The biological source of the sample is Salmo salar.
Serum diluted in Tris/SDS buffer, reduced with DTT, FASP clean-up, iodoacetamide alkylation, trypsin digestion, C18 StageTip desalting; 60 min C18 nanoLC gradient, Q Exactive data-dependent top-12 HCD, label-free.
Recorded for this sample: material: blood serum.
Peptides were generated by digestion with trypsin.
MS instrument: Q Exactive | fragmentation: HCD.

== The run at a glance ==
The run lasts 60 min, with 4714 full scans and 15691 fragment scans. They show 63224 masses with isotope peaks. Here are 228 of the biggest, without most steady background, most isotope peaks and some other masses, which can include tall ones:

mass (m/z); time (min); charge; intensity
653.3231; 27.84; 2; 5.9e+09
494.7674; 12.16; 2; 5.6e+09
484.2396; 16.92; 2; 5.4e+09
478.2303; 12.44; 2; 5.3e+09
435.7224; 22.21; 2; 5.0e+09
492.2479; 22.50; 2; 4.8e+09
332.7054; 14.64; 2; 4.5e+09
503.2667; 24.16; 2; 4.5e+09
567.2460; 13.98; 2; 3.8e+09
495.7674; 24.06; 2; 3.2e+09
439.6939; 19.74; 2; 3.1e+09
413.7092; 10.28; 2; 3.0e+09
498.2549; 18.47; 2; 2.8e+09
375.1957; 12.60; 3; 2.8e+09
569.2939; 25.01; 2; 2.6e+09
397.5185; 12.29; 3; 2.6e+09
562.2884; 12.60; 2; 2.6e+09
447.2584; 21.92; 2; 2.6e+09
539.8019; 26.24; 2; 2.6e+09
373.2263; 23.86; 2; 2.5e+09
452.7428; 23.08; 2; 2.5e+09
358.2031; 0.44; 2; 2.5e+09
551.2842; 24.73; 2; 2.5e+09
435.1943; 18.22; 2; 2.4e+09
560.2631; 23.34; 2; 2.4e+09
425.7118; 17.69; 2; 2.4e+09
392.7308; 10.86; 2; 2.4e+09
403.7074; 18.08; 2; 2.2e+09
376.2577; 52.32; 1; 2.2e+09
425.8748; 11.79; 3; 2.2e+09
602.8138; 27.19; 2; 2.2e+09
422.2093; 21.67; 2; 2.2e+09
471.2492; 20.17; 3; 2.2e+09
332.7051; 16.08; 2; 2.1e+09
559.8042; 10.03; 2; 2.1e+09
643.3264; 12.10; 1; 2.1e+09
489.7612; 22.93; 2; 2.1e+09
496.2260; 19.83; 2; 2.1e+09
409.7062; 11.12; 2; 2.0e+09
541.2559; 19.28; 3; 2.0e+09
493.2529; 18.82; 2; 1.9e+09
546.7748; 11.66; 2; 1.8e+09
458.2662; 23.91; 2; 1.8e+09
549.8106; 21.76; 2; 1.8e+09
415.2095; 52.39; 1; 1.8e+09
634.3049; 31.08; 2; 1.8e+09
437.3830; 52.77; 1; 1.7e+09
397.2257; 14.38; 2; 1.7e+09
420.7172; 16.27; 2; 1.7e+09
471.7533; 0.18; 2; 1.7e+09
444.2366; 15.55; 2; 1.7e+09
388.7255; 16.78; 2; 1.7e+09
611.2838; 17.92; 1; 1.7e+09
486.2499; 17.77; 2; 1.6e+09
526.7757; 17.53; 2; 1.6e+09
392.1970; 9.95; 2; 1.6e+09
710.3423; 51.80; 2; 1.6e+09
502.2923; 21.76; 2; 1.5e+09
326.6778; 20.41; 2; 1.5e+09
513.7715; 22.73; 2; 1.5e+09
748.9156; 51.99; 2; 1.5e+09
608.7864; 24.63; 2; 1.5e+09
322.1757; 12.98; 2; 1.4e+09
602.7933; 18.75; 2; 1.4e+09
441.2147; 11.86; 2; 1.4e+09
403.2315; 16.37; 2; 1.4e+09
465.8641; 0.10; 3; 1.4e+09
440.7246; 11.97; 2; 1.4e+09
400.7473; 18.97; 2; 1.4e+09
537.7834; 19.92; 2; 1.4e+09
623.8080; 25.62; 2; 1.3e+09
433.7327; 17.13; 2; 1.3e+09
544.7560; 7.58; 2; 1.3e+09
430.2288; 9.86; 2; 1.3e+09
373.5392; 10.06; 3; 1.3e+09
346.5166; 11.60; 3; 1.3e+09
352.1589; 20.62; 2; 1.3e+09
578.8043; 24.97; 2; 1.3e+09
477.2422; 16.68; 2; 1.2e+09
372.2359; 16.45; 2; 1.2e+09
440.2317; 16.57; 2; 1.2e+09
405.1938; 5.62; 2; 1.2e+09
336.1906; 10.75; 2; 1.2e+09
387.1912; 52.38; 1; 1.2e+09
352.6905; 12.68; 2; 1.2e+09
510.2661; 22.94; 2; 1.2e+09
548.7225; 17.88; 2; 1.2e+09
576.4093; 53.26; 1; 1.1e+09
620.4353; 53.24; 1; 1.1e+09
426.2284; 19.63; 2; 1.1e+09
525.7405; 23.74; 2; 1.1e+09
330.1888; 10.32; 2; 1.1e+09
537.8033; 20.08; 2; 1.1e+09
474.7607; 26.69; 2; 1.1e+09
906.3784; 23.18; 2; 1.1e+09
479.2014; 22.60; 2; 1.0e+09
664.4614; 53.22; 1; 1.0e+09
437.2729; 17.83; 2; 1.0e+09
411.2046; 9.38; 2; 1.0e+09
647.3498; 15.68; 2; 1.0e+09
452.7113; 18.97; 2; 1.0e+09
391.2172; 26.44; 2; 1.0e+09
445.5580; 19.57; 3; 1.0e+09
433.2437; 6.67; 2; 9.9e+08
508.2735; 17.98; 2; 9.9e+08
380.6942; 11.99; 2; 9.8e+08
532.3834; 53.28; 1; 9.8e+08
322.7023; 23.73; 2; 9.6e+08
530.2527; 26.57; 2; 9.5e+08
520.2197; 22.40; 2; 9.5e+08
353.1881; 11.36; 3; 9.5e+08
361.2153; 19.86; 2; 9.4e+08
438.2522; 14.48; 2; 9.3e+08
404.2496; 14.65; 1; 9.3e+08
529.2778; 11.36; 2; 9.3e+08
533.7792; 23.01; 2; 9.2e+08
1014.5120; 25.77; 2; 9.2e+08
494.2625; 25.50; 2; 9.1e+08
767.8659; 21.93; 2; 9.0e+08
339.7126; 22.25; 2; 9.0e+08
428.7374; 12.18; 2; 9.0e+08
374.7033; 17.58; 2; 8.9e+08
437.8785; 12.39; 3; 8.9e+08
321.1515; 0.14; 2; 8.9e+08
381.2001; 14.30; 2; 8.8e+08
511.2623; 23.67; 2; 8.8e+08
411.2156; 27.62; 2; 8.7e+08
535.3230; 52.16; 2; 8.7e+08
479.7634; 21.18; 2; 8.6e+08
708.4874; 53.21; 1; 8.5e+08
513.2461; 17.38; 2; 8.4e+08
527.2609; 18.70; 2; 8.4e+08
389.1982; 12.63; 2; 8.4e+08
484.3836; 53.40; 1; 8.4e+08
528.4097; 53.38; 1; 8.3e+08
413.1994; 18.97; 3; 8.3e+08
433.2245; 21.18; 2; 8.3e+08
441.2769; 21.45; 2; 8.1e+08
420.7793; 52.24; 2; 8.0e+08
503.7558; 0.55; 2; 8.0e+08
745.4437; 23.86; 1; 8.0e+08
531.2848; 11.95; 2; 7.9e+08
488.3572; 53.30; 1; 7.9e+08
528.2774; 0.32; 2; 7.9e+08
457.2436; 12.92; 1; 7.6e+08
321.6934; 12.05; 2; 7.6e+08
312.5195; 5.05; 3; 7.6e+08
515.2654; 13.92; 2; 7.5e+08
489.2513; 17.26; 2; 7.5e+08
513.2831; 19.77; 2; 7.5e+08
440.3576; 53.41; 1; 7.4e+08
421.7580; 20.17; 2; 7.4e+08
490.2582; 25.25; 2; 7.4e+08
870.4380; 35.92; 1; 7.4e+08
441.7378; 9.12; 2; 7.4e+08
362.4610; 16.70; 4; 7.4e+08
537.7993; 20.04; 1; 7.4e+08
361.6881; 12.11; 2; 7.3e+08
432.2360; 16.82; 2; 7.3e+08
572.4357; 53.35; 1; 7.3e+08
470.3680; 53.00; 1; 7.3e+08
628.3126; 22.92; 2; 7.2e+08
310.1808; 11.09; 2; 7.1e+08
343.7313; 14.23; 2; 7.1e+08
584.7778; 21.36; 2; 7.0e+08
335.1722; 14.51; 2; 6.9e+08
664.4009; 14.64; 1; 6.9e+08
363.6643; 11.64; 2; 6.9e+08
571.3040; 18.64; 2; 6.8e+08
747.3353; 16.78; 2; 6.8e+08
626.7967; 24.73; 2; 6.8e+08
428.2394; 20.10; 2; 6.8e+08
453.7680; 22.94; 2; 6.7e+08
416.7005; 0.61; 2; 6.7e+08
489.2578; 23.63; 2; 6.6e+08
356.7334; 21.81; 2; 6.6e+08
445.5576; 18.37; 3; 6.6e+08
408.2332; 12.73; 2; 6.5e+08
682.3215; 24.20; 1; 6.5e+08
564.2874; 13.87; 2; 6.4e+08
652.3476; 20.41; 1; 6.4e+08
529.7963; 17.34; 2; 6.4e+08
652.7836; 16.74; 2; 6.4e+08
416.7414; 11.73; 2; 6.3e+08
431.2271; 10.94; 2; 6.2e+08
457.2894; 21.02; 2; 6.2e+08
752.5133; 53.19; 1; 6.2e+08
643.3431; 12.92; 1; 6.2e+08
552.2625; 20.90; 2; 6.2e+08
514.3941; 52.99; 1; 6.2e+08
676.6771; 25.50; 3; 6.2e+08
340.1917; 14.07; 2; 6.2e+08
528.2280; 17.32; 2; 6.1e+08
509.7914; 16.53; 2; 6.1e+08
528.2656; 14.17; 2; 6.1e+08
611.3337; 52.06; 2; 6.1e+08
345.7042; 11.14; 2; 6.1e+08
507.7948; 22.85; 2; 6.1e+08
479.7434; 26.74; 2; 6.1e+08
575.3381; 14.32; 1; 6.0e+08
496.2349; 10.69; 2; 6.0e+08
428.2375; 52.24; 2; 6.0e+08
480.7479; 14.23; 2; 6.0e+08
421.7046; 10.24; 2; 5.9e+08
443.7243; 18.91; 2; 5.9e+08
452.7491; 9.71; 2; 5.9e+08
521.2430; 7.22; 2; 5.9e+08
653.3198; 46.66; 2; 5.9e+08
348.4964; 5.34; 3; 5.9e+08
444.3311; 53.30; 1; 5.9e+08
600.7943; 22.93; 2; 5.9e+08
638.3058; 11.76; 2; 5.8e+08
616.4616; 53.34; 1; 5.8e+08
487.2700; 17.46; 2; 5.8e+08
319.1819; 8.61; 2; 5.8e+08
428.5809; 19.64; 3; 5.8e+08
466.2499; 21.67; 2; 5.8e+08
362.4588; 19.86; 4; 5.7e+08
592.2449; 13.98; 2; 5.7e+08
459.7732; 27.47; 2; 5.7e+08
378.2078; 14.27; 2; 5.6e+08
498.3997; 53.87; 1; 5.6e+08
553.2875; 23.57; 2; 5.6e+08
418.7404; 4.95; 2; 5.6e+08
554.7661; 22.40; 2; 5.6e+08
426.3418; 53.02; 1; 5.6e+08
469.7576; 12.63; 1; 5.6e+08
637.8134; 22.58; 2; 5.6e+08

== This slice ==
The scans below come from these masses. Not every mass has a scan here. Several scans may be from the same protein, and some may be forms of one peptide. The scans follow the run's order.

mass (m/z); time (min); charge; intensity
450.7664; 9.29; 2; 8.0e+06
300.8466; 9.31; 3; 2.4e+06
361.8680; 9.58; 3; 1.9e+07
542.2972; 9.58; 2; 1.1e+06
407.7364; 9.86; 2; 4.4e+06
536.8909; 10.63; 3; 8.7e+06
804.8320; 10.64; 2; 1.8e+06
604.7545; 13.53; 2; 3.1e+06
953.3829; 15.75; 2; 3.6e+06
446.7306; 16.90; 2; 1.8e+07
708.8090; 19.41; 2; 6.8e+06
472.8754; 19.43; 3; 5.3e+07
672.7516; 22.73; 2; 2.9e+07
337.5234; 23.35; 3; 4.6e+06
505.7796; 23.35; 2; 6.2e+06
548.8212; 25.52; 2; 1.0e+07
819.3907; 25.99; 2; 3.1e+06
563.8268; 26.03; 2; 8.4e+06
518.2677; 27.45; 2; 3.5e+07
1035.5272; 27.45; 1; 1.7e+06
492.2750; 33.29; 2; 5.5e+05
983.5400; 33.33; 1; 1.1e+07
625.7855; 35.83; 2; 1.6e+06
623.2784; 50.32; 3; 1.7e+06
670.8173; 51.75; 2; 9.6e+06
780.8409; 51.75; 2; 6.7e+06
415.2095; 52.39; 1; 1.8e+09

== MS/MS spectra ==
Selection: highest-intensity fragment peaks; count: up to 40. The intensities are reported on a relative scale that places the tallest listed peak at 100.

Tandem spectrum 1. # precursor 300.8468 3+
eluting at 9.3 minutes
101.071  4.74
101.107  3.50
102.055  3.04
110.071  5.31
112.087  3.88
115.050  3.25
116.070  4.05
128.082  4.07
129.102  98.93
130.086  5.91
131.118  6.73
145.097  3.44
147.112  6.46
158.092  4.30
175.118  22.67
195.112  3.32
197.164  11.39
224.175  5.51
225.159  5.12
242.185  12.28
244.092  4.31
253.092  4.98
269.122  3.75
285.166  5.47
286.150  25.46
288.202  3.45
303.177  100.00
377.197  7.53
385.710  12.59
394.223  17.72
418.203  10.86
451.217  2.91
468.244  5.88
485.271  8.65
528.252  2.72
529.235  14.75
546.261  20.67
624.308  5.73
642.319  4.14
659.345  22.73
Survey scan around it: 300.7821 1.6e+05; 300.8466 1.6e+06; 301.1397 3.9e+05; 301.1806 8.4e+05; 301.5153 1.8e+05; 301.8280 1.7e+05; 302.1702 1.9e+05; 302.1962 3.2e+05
Peak labels:
ion	m/z
y2	303.177
y2-NH3	286.150
y5	659.345
y1	175.118
y4	546.261
y6++	394.223
y4-NH3	529.235
y6-NH3++	385.710
b2	242.185
y3	418.203
int(KLQD)	485.271
b2-H2O	224.175
y2-H2O	285.166
b2-NH3	225.159
Imm-Q	101.071
int(QD)	244.092
y1-NH3	158.092
y5-NH3	642.319
Imm-R-NH3	112.087
Imm-K	101.107
y4-H2O	528.252
Assignment: LKLQDQR
Confidence in the match: confident

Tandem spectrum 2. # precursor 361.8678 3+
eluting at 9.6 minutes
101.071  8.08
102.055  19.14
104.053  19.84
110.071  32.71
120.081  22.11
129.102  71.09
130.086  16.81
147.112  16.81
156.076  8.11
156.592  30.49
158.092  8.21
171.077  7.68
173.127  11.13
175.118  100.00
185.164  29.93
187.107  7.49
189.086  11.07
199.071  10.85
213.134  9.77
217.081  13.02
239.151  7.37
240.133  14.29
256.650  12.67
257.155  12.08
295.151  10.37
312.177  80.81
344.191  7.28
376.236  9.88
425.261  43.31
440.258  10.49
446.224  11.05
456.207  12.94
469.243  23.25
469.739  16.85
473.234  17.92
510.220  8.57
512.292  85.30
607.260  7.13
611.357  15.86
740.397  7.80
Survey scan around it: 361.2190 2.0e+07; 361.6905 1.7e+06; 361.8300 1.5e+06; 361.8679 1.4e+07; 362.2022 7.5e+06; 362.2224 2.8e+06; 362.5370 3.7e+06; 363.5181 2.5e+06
Peak labels:
ion	m/z
y1	175.118
y4	512.292
y2	312.177
y3	425.261
Imm-H	110.071
y2++	156.592
y8-H2O++	469.243
b2-H2O++	120.081
Imm-E	102.055
b4	473.234
y8-NH3++	469.739
y5	611.357
b2-NH3	240.133
int(SE)	217.081
b4-NH3	456.207
y4++	256.650
int(SE-CO)	189.086
int(SE-H2O)	199.071
y2-NH3	295.151
y3++	213.134
y1-NH3	158.092
Imm-Q	101.071
y6	740.397
int(VS)	187.107
b2-H2O	239.151
b3	344.191
Assignment: KQSEVSLHR
Confidence in the match: confident

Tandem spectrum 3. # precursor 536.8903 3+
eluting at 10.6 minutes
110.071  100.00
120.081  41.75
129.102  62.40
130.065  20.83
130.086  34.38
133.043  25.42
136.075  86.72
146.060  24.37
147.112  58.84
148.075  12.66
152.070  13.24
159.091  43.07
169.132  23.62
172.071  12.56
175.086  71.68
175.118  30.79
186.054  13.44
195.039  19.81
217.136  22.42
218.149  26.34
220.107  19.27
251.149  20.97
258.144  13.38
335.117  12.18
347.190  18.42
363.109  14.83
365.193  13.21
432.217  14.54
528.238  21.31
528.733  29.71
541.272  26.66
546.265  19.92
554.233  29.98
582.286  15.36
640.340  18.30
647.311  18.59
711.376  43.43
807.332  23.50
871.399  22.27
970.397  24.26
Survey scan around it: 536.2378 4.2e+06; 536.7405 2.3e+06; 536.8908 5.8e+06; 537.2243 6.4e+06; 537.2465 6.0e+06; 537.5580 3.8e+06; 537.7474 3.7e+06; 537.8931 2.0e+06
Peak labels:
ion	m/z
Imm-H	110.071
Imm-Y	136.075
y1	175.118
y8++	554.233
Imm-C(cam)	133.043
y7	970.397
y6	807.332
y4	546.265
y5	647.311
y3	432.217
b2	172.071
Assignment: NGGC[Carbamidomethyl]LHYC[Carbamidomethyl]TNQER
Confidence in the match: confident

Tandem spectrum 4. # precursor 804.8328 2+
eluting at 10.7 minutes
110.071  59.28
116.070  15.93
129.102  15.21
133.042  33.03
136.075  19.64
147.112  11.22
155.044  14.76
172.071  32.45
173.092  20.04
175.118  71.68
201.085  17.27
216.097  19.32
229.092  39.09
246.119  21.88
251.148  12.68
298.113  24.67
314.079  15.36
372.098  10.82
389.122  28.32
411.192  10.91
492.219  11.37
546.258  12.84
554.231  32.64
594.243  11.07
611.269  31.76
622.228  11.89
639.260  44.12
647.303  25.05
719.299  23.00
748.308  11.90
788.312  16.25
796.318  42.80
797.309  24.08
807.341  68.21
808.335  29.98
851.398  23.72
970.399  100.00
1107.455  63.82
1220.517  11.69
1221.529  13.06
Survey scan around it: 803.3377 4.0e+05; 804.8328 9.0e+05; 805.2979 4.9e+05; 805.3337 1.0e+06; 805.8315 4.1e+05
The same neutral mass as scan 3, in a different charge state and at about the same time. The peaks in common include scan 3's b2, y1, y4, y5, y6, y7 and y8++.
Peak labels:
ion	m/z
y7	970.399
y1	175.118
y6	807.341
y8	1107.455
Imm-H	110.071
b6	639.260
parent-NH3++	796.318
b3	229.092
Imm-C(cam)	133.042
y8++	554.231
b2	172.071
a6	611.269
b4	389.122
y5	647.303
y11++	719.299
Imm-Y	136.075
int(TN)	216.097
b2-NH3	155.044
y4	546.258
int(LH)	251.148
b6-NH3	622.228
b4-NH3	372.098
Assignment: NGGC[Carbamidomethyl]LHYC[Carbamidomethyl]TNQER
Confidence in the match: confident

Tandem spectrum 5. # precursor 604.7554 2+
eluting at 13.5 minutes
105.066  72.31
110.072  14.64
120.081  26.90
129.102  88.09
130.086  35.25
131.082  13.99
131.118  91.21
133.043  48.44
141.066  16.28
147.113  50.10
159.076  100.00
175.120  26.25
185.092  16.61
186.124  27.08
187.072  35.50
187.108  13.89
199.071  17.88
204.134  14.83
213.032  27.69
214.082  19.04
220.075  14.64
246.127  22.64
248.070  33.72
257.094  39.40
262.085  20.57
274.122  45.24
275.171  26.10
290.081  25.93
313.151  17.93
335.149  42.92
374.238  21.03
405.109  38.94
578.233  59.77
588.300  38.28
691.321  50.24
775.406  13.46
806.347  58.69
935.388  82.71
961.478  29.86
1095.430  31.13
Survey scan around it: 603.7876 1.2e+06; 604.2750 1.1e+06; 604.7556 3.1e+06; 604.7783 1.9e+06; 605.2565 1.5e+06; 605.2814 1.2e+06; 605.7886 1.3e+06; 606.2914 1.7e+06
Peak labels:
ion	m/z
y7	935.388
y4	578.233
y6	806.347
y5	691.321
Imm-C(cam)	133.043
b2	274.122
y2	335.149
int(C[Carbamidomethyl]ED)	405.109
y8	1095.430
y1	175.120
a2	246.127
Assignment: IC[Carbamidomethyl]EDINEC[Carbamidomethyl]R
Confidence in the match: confident

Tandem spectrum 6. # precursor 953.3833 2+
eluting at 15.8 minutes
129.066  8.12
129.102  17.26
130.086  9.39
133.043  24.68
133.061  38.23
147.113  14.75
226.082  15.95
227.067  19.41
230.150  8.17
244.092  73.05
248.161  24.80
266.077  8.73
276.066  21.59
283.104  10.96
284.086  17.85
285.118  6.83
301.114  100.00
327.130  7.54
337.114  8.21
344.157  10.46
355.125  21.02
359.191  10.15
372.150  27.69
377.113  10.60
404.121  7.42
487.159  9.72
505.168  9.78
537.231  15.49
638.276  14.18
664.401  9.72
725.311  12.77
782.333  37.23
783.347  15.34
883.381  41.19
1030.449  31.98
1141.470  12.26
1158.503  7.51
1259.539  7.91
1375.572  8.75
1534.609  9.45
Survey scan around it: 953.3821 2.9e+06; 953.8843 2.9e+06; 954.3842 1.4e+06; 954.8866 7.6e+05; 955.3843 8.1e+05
Peak labels:
ion	m/z
b3	301.114
b2	244.092
y8	883.381
y7	782.333
y9	1030.449
b4	372.150
y2	248.161
Imm-C(cam)	133.043
int(C[Carbamidomethyl]D)	276.066
b4-NH3	355.125
b2-NH3	227.067
b3-NH3	284.086
y1-H2O	129.102
b2-H2O	226.082
y4	537.231
y1	147.113
y5	638.276
y6	725.311
y10-NH3	1141.470
b3-H2O	283.104
int(C[Carbamidomethyl]DT)	377.113
a4	344.157
y3-H2O	359.191
int(C[Carbamidomethyl]DTQ)	505.168
y13	1534.609
y1-NH3	130.086
y2-H2O	230.150
int(GA)	129.066
y10	1158.503
int(GAC[Carbamidomethyl]D)	404.121
Assignment: DQGAC[Carbamidomethyl]DTQFTGSTC[Carbamidomethyl]ETK
Confidence in the match: confident

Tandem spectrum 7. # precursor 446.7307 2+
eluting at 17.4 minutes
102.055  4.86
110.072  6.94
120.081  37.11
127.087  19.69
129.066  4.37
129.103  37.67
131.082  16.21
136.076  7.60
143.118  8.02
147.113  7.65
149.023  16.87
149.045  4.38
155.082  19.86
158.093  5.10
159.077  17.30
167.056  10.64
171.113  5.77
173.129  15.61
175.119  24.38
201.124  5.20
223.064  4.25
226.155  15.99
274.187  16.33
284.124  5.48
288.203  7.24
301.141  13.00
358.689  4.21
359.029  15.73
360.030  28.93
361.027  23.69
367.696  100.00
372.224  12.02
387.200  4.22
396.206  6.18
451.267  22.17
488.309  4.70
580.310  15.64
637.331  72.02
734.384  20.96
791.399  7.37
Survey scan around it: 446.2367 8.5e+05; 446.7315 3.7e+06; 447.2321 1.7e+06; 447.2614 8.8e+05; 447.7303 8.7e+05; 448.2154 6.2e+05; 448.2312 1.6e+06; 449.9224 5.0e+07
Peak labels:
ion	m/z
y6++	367.696
y5	637.331
y1	175.119
y3	451.267
y6	734.384
int(GP)	155.082
int(GP-CO)	127.087
b2	159.077
a2	131.082
y4	580.310
Imm-Y	136.076
y7	791.399
y2	288.203
y7++	396.206
int(PGE)	284.124
y1-NH3	158.093
Imm-E	102.055
y7-H2O++	387.200
y6-H2O++	358.689
Assignment: TGPGEYLR
Confidence in the match: confident

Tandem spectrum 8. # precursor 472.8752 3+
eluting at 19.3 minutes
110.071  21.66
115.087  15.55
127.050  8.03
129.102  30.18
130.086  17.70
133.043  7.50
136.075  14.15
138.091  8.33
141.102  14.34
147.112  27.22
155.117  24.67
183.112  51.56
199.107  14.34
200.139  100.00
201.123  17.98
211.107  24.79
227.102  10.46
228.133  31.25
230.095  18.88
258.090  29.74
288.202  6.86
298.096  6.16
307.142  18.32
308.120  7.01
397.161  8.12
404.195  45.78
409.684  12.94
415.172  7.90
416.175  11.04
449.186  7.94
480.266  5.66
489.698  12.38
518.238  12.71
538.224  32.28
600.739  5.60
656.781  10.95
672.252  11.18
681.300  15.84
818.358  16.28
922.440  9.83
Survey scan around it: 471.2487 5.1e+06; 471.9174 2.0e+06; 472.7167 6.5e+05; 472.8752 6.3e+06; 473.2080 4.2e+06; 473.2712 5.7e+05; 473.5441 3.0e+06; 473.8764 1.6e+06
Peak labels:
ion	m/z
a2	200.139
y3	404.195
y8++	538.224
b2	228.133
y1-H2O	129.102
int(PC[Carbamidomethyl])	258.090
y1	147.112
b2-NH3	211.107
Imm-H	110.071
int(PC[Carbamidomethyl]-CO)	230.095
y2	307.142
y1-NH3	130.086
y6	818.358
y5	681.300
Imm-Y	136.075
y6++	409.684
y4	518.238
y7++	489.698
int(PC[Carbamidomethyl]HYN)	672.252
int(HYN)	415.172
Imm-C(cam)	133.043
int(C[Carbamidomethyl]H)	298.096
Assignment: NLNPC[Carbamidomethyl]HYNPC[Carbamidomethyl]K
Confidence in the match: confident

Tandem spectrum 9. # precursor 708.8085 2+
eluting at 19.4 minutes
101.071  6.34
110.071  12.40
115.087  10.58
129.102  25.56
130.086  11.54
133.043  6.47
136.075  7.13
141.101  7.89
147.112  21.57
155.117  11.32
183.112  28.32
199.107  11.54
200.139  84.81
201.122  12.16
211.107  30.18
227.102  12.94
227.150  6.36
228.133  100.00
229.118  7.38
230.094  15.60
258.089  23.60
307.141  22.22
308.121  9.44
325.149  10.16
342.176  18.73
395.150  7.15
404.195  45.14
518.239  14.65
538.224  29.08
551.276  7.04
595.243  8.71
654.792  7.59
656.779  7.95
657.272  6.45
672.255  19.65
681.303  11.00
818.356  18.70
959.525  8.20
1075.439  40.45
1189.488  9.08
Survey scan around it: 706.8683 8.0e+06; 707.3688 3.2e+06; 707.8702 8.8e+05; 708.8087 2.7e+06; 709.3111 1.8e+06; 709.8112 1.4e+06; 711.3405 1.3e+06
The same neutral mass as scan 8, in a different charge state and at about the same time. Shared peaks include that scan's b2, y1, y2, y3, y4, y5, y6 and y8++.
Peak labels:
ion	m/z
b2	228.133
a2	200.139
y3	404.195
y8	1075.439
b2-NH3	211.107
y8++	538.224
y1-H2O	129.102
int(PC[Carbamidomethyl])	258.089
y2	307.141
y1	147.112
int(PC[Carbamidomethyl]HYN)	672.255
b3	342.176
y6	818.356
int(PC[Carbamidomethyl]-CO)	230.094
y4	518.239
Imm-H	110.071
y1-NH3	130.086
y5	681.303
b3-NH3	325.149
y9	1189.488
y9++	595.243
int(PC[Carbamidomethyl]H)	395.150
Imm-Y	136.075
Imm-C(cam)	133.043
Assignment: NLNPC[Carbamidomethyl]HYNPC[Carbamidomethyl]K
Confidence in the match: confident

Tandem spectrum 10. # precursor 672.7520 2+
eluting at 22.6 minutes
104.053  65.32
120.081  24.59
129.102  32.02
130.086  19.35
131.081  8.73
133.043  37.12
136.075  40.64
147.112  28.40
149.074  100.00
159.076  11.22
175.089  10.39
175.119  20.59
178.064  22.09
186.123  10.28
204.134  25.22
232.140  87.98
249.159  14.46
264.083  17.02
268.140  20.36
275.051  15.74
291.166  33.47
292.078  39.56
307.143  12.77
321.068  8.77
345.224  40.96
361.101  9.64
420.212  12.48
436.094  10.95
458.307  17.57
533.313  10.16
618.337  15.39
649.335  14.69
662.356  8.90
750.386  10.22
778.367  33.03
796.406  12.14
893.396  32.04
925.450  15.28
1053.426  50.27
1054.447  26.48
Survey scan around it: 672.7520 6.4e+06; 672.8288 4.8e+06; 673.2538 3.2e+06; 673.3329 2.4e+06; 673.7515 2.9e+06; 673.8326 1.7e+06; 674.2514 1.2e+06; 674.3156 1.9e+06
Peak labels:
ion	m/z
y2	232.140
Imm-M	104.053
y8	1053.426
y3	345.224
b2	292.078
Imm-C(cam)	133.043
y6	778.367
y7	893.396
y1	175.119
y4	458.307
a2	264.083
y5	618.337
int(C[Carbamidomethyl]C[Carbamidomethyl]D)	436.094
int(C[Carbamidomethyl]C[Carbamidomethyl])	321.068
Assignment: MC[Carbamidomethyl]C[Carbamidomethyl]DC[Carbamidomethyl]C[Carbamidomethyl]LLGR
Confidence in the match: confident

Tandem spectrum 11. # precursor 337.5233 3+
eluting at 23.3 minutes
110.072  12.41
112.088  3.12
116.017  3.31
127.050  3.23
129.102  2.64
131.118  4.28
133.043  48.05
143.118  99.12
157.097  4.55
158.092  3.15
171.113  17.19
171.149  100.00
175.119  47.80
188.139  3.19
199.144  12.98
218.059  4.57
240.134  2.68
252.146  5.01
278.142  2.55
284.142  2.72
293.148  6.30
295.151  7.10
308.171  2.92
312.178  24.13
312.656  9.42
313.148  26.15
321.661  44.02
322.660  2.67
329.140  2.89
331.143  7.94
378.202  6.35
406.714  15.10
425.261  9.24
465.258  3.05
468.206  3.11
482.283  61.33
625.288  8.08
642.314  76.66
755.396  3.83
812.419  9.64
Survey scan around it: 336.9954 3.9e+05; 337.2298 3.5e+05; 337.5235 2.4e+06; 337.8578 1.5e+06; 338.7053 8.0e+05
Peak labels:
ion	m/z
a2	171.149
int(GL-CO)	143.118
y5	642.314
y4	482.283
Imm-C(cam)	133.043
y1	175.119
y5++	321.661
y5-NH3++	313.148
y2	312.178
int(GL)	171.113
y7++	406.714
b2	199.144
Imm-H	110.072
y7	812.419
y3	425.261
y5-NH3	625.288
int(GLC[Carbamidomethyl])	331.143
y2-NH3	295.151
y6++	378.202
int(C[Carbamidomethyl]G)	218.059
int(VG)	157.097
y6	755.396
y1-NH3	158.092
Imm-R-NH3	112.088
int(C[Carbamidomethyl]GLH)	468.206
y4-NH3	465.258
int(GLH)	308.171
int(VG-CO)	129.102
Assignment: VVGLC[Carbamidomethyl]GLHR
Confidence in the match: confident

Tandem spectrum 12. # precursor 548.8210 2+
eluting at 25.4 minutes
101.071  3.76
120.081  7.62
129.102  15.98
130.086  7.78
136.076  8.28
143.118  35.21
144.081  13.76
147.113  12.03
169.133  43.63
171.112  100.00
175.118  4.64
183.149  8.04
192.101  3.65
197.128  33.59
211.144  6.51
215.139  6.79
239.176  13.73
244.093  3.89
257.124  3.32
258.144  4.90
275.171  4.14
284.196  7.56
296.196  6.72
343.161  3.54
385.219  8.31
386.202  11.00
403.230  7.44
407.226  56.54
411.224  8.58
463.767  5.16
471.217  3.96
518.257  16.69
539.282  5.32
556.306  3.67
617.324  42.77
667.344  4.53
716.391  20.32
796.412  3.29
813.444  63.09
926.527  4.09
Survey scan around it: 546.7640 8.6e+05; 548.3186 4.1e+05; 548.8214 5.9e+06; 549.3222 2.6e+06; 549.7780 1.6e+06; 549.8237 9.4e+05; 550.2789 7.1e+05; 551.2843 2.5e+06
Peak labels:
ion	m/z
b2	171.112
y7	813.444
y7++	407.226
int(PV-CO)	169.133
y5	617.324
a2	143.118
int(PV)	197.128
y6	716.391
y4	518.257
y1-H2O	129.102
y1	147.113
y3-NH3	386.202
int(PVVD)	411.224
y3-H2O	385.219
int(LP-CO)	183.149
y1-NH3	130.086
b3	284.196
y3	403.230
int(PVV)	296.196
int(LP)	211.144
int(PVVDQ)	539.282
y8++	463.767
y2-NH3	258.144
int(PVVDQQ)	667.344
y2	275.171
y8	926.527
int(VDQQ)	471.217
int(DQ)	244.093
Imm-Q	101.071
int(VDQ)	343.161
int(QQ)	257.124
y7-NH3	796.412
Assignment: VALPVVDQQK
Confidence in the match: confident

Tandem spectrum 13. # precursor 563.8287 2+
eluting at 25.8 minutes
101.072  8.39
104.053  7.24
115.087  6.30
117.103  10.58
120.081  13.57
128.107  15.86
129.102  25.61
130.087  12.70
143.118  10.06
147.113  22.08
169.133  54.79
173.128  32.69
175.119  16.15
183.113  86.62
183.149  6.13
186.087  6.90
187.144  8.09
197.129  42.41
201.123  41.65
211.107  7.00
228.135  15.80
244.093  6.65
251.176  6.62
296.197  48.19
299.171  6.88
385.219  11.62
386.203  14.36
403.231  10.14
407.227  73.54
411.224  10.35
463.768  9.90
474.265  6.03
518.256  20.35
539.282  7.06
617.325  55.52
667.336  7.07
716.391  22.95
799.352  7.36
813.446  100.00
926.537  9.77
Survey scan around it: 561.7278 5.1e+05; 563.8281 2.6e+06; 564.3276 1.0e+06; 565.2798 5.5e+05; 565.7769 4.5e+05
Peak labels:
ion	m/z
y7	813.446
b2-H2O	183.113
y7++	407.227
y5	617.325
int(PV-CO)	169.133
b3-H2O	296.197
int(PV)	197.129
b2	201.123
a2	173.128
y1-H2O	129.102
y6	716.391
y1	147.113
y4	518.256
y3-NH3	386.203
y1-NH3	130.087
y3-H2O	385.219
int(PVVD)	411.224
y3	403.231
y8++	463.768
y8	926.537
Imm-Q	101.072
int(PVVDQQ)	667.336
int(PVVDQ)	539.282
int(DQ)	244.093
Assignment: VTLPVVDQQK
Confidence in the match: confident

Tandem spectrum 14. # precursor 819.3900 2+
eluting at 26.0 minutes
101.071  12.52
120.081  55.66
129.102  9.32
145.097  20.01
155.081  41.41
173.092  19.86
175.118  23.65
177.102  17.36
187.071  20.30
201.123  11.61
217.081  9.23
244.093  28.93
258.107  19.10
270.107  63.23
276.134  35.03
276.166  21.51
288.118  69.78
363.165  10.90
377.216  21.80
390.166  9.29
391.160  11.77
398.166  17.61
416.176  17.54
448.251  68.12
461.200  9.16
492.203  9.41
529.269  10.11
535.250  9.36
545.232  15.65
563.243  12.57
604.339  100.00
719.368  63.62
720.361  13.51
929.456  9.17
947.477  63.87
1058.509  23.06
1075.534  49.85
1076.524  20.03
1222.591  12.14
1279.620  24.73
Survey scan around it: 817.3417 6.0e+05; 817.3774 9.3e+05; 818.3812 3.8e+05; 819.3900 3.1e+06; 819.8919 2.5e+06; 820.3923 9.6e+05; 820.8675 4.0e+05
Peak labels:
ion	m/z
y6	604.339
b3	288.118
y4	448.251
y9	947.477
y7	719.368
b3-H2O	270.107
Imm-F	120.081
y10	1075.534
b2-H2O	155.081
int(FQ)	276.134
int(DAG)	244.093
y12	1279.620
y1	175.118
y10-NH3	1058.509
y3	377.216
y2	276.166
int(DA)	187.071
a2	145.097
b2	173.092
int(QE)	258.107
b5-H2O	398.166
b5	416.176
b6-H2O	545.232
b6	563.243
Imm-Q	101.071
y11	1222.591
int(DAGF)	391.160
y10-H2O++	529.269
a6	535.250
int(TD)	217.081
y9-H2O	929.456
Assignment: ATDAGFQEVDGVATTR
Confidence in the match: confident

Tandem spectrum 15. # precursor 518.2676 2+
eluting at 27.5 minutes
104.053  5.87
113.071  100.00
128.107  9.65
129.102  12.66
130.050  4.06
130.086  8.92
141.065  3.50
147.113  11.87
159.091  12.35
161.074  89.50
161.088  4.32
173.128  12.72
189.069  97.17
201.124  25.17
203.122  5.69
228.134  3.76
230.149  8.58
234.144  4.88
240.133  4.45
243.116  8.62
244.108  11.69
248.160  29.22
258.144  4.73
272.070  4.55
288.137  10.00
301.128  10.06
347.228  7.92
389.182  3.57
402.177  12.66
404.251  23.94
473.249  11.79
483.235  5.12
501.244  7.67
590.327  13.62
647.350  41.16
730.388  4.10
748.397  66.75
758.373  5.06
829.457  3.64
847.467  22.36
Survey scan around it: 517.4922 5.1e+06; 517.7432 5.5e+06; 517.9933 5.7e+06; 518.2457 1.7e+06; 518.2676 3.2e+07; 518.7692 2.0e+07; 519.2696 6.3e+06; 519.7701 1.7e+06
Peak labels:
ion	m/z
b2	189.069
a2	161.074
y7	748.397
y6	647.350
y2	248.160
int(VT)	201.124
y4	404.251
y8	847.467
y5	590.327
int(VT-CO)	173.128
y1-H2O	129.102
int(TGWG)	402.177
Imm-W	159.091
y1	147.113
int(GW)	244.108
int(GWG)	301.128
b3	288.137
y1-NH3	130.086
y2-H2O	230.149
y3	347.228
Imm-M	104.053
int(VTG)	258.144
int(VTG-H2O)	240.133
y7-H2O	730.388
y8-H2O	829.457
b4	389.182
Assignment: GMVTGWGVTK
Confidence in the match: confident

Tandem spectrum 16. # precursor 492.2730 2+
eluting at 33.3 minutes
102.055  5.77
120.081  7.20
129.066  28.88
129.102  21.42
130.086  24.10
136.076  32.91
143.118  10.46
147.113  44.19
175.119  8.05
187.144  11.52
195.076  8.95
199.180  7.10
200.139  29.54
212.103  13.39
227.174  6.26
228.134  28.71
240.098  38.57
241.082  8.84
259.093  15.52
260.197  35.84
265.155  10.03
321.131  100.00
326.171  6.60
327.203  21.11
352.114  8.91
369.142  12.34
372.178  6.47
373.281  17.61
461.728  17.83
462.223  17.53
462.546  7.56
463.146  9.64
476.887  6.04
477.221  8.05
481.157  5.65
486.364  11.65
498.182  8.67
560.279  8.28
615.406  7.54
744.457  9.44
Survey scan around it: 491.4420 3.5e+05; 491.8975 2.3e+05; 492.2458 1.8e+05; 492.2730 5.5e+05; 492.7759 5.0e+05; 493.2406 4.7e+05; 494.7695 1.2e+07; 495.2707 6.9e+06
Peak labels:
ion	m/z
y1	147.113
b2	240.098
y2	260.197
y1-NH3	130.086
y1-H2O	129.102
y3	373.281
a2	212.103
b3	369.142
y4	486.364
y6	744.457
b3-NH3	352.114
b4	498.182
y5	615.406
int(EEL)	372.178
Imm-E	102.055
b4-NH3	481.157
Assignment: [Gln->pyro-Glu]-QQEELLLK
Confidence in the match: confident

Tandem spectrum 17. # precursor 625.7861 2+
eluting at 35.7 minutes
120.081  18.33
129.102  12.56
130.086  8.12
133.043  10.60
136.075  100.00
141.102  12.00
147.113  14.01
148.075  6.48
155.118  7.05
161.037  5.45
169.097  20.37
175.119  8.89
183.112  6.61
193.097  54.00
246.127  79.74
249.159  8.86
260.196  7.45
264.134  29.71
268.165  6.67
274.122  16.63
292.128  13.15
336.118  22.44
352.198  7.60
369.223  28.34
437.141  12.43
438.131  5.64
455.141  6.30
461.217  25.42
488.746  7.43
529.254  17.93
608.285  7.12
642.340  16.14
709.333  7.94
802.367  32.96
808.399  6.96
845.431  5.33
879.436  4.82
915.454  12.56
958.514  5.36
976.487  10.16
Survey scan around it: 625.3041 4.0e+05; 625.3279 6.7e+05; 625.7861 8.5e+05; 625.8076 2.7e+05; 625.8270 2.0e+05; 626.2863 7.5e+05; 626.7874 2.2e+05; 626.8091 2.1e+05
Peak labels:
ion	m/z
Imm-Y	136.075
y6	802.367
y3	369.223
b3	336.118
y4	529.254
y5	642.340
y7	915.454
Imm-C(cam)	133.043
y1	175.119
y3-NH3	352.198
Assignment: DGYLC[Carbamidomethyl]LC[Carbamidomethyl]PPR
Confidence in the match: confident
Looks chimeric with: C[Carbamidomethyl]IPAVTFPC[Carbamidomethyl]GK [z=2] - y1 147.113, b2 274.122, y4 461.217, y5 608.285, y6 709.333, y7 808.399, y8 879.436, y9 976.487

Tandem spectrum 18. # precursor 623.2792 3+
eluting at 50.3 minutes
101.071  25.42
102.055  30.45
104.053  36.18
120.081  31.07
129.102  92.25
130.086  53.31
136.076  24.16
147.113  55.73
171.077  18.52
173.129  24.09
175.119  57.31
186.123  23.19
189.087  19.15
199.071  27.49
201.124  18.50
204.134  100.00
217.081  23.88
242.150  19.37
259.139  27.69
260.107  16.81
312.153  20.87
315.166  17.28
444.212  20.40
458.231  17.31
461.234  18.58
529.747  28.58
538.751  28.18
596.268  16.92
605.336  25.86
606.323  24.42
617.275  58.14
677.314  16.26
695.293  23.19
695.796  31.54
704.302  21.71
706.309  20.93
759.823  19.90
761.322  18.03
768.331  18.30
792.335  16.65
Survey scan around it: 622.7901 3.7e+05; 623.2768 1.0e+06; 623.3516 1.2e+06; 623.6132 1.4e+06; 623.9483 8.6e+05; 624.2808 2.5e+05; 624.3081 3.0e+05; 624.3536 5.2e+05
Peak labels:
ion	m/z
y2	204.134
y1-H2O	129.102
parent-H2O+++	617.275
y1	147.113
y1-NH3	130.086
a1	102.055
b2-H2O	199.071
Imm-Q	101.071
int(SL-CO)	173.129
b2	217.081
y2-H2O	186.123
b3-H2O	312.153
y4-NH3	444.212
int(LQ)	242.150
a2	189.087
y4	461.234
int(SL)	201.124
y14-NH3++	761.322
y3-H2O	315.166
y7	792.335
y6	677.314
Assignment: ESLQLAAPIDDTDQEGK, carrying a calcium ion in place of two protons (+37.947 Da) at an undetermined site
Confidence in the match: tentative

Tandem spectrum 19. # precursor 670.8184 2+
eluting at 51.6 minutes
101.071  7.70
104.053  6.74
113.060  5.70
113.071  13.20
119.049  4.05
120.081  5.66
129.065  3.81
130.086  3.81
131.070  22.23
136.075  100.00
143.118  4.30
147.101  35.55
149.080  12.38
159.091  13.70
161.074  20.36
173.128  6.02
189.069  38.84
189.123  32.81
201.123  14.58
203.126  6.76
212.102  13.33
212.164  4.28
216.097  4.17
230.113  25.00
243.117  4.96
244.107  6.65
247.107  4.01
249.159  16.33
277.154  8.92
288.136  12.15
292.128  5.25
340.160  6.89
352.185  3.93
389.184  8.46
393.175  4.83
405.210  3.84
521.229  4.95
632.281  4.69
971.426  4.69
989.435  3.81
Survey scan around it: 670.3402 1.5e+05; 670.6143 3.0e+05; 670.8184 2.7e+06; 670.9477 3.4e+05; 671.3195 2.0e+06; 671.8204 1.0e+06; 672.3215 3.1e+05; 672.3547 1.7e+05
Peak labels:
ion	m/z
Imm-Y	136.075
b2	189.069
y2	189.123
int(TQ)	230.113
a2	161.074
int(YL-CO)	249.159
int(VT)	201.123
Imm-W	159.091
int(TQ-H2O)	212.102
b3	288.136
int(YL)	277.154
b4	389.184
Imm-Q	101.071
Imm-M	104.053
int(GW)	244.107
int(VT-CO)	173.128
int(QY)	292.128
int(TQY)	393.175
b6	632.281
y3	352.185
int(QYL)	405.210
int(GA)	129.065
Assignment: GMVTGWGATQYLG
Confidence in the match: confident

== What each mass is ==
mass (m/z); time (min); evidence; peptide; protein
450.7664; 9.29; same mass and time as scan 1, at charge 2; LKLQDQR; C3/C5 convertase (A0A1S3RH23)
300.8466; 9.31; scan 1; LKLQDQR; C3/C5 convertase (A0A1S3RH23)
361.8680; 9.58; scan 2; KQSEVSLHR; a variant or close relative of FA9
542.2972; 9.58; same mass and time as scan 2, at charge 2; KQSEVSLHR; a variant or close relative of FA9
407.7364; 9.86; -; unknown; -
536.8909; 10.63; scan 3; NGGC[Carbamidomethyl]LHYC[Carbamidomethyl]TNQER; FA9
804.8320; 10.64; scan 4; NGGC[Carbamidomethyl]LHYC[Carbamidomethyl]TNQER; FA9
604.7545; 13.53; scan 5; IC[Carbamidomethyl]EDINEC[Carbamidomethyl]R; a variant or close relative of FBLN1
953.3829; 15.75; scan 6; DQGAC[Carbamidomethyl]DTQFTGSTC[Carbamidomethyl]ETK; FBLN1
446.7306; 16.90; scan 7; TGPGEYLR; thbs4a
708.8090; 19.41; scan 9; NLNPC[Carbamidomethyl]HYNPC[Carbamidomethyl]K; FA9
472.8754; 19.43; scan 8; NLNPC[Carbamidomethyl]HYNPC[Carbamidomethyl]K; FA9
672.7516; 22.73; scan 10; MC[Carbamidomethyl]C[Carbamidomethyl]DC[Carbamidomethyl]C[Carbamidomethyl]LLGR; FBLN1
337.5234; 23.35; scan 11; VVGLC[Carbamidomethyl]GLHR; C3/C5 convertase (A0A1S3RH23)
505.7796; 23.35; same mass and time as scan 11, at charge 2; VVGLC[Carbamidomethyl]GLHR; C3/C5 convertase (A0A1S3RH23)
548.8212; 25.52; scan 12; VALPVVDQQK; a variant or close relative of FA9
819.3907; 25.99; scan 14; ATDAGFQEVDGVATTR; Receptor-type tyrosine-protein phosphatase F (A0ABM3CV27)
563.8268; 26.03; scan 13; VTLPVVDQQK; FA9
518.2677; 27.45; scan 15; GMVTGWGVTK; FA9
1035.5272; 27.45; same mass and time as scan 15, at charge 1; GMVTGWGVTK; FA9
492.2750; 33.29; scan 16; [Gln->pyro-Glu]-QQEELLLK; C3/C5 convertase (A0A1S3RH23)
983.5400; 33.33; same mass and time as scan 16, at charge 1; [Gln->pyro-Glu]-QQEELLLK; C3/C5 convertase (A0A1S3RH23)
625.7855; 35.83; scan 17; DGYLC[Carbamidomethyl]LC[Carbamidomethyl]PPR; FA9
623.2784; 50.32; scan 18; ESLQLAAPIDDTDQEGK and a calcium ion in place of two protons (+37.947 Da), position not fixed by the fragments (only a guess); C3/C5 convertase (A0A1S3RH23), if the peptide is right
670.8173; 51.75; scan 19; GMVTGWGATQYLG; a variant or close relative of FA9
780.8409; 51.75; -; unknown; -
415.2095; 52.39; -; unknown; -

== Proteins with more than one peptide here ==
- Scans 1, 11 and 16: 3 peptides of C3/C5 convertase (LOC106602980, A0A1S3RH23). These scans cover residues 466-474, 612-619 and 646-652 of its 772 residues. Scan 18 may belong here too.
- Scans 2, 3, 4, 8, 9, 12, 13, 15, 17 and 19: 8 peptides of Coagulation factor IX (FA9, C0HAI5) or of its close relatives.
- Scans 5, 6 and 10: 3 peptides of Fibulin-1 (FBLN1, B5X3N0) or of its close relatives.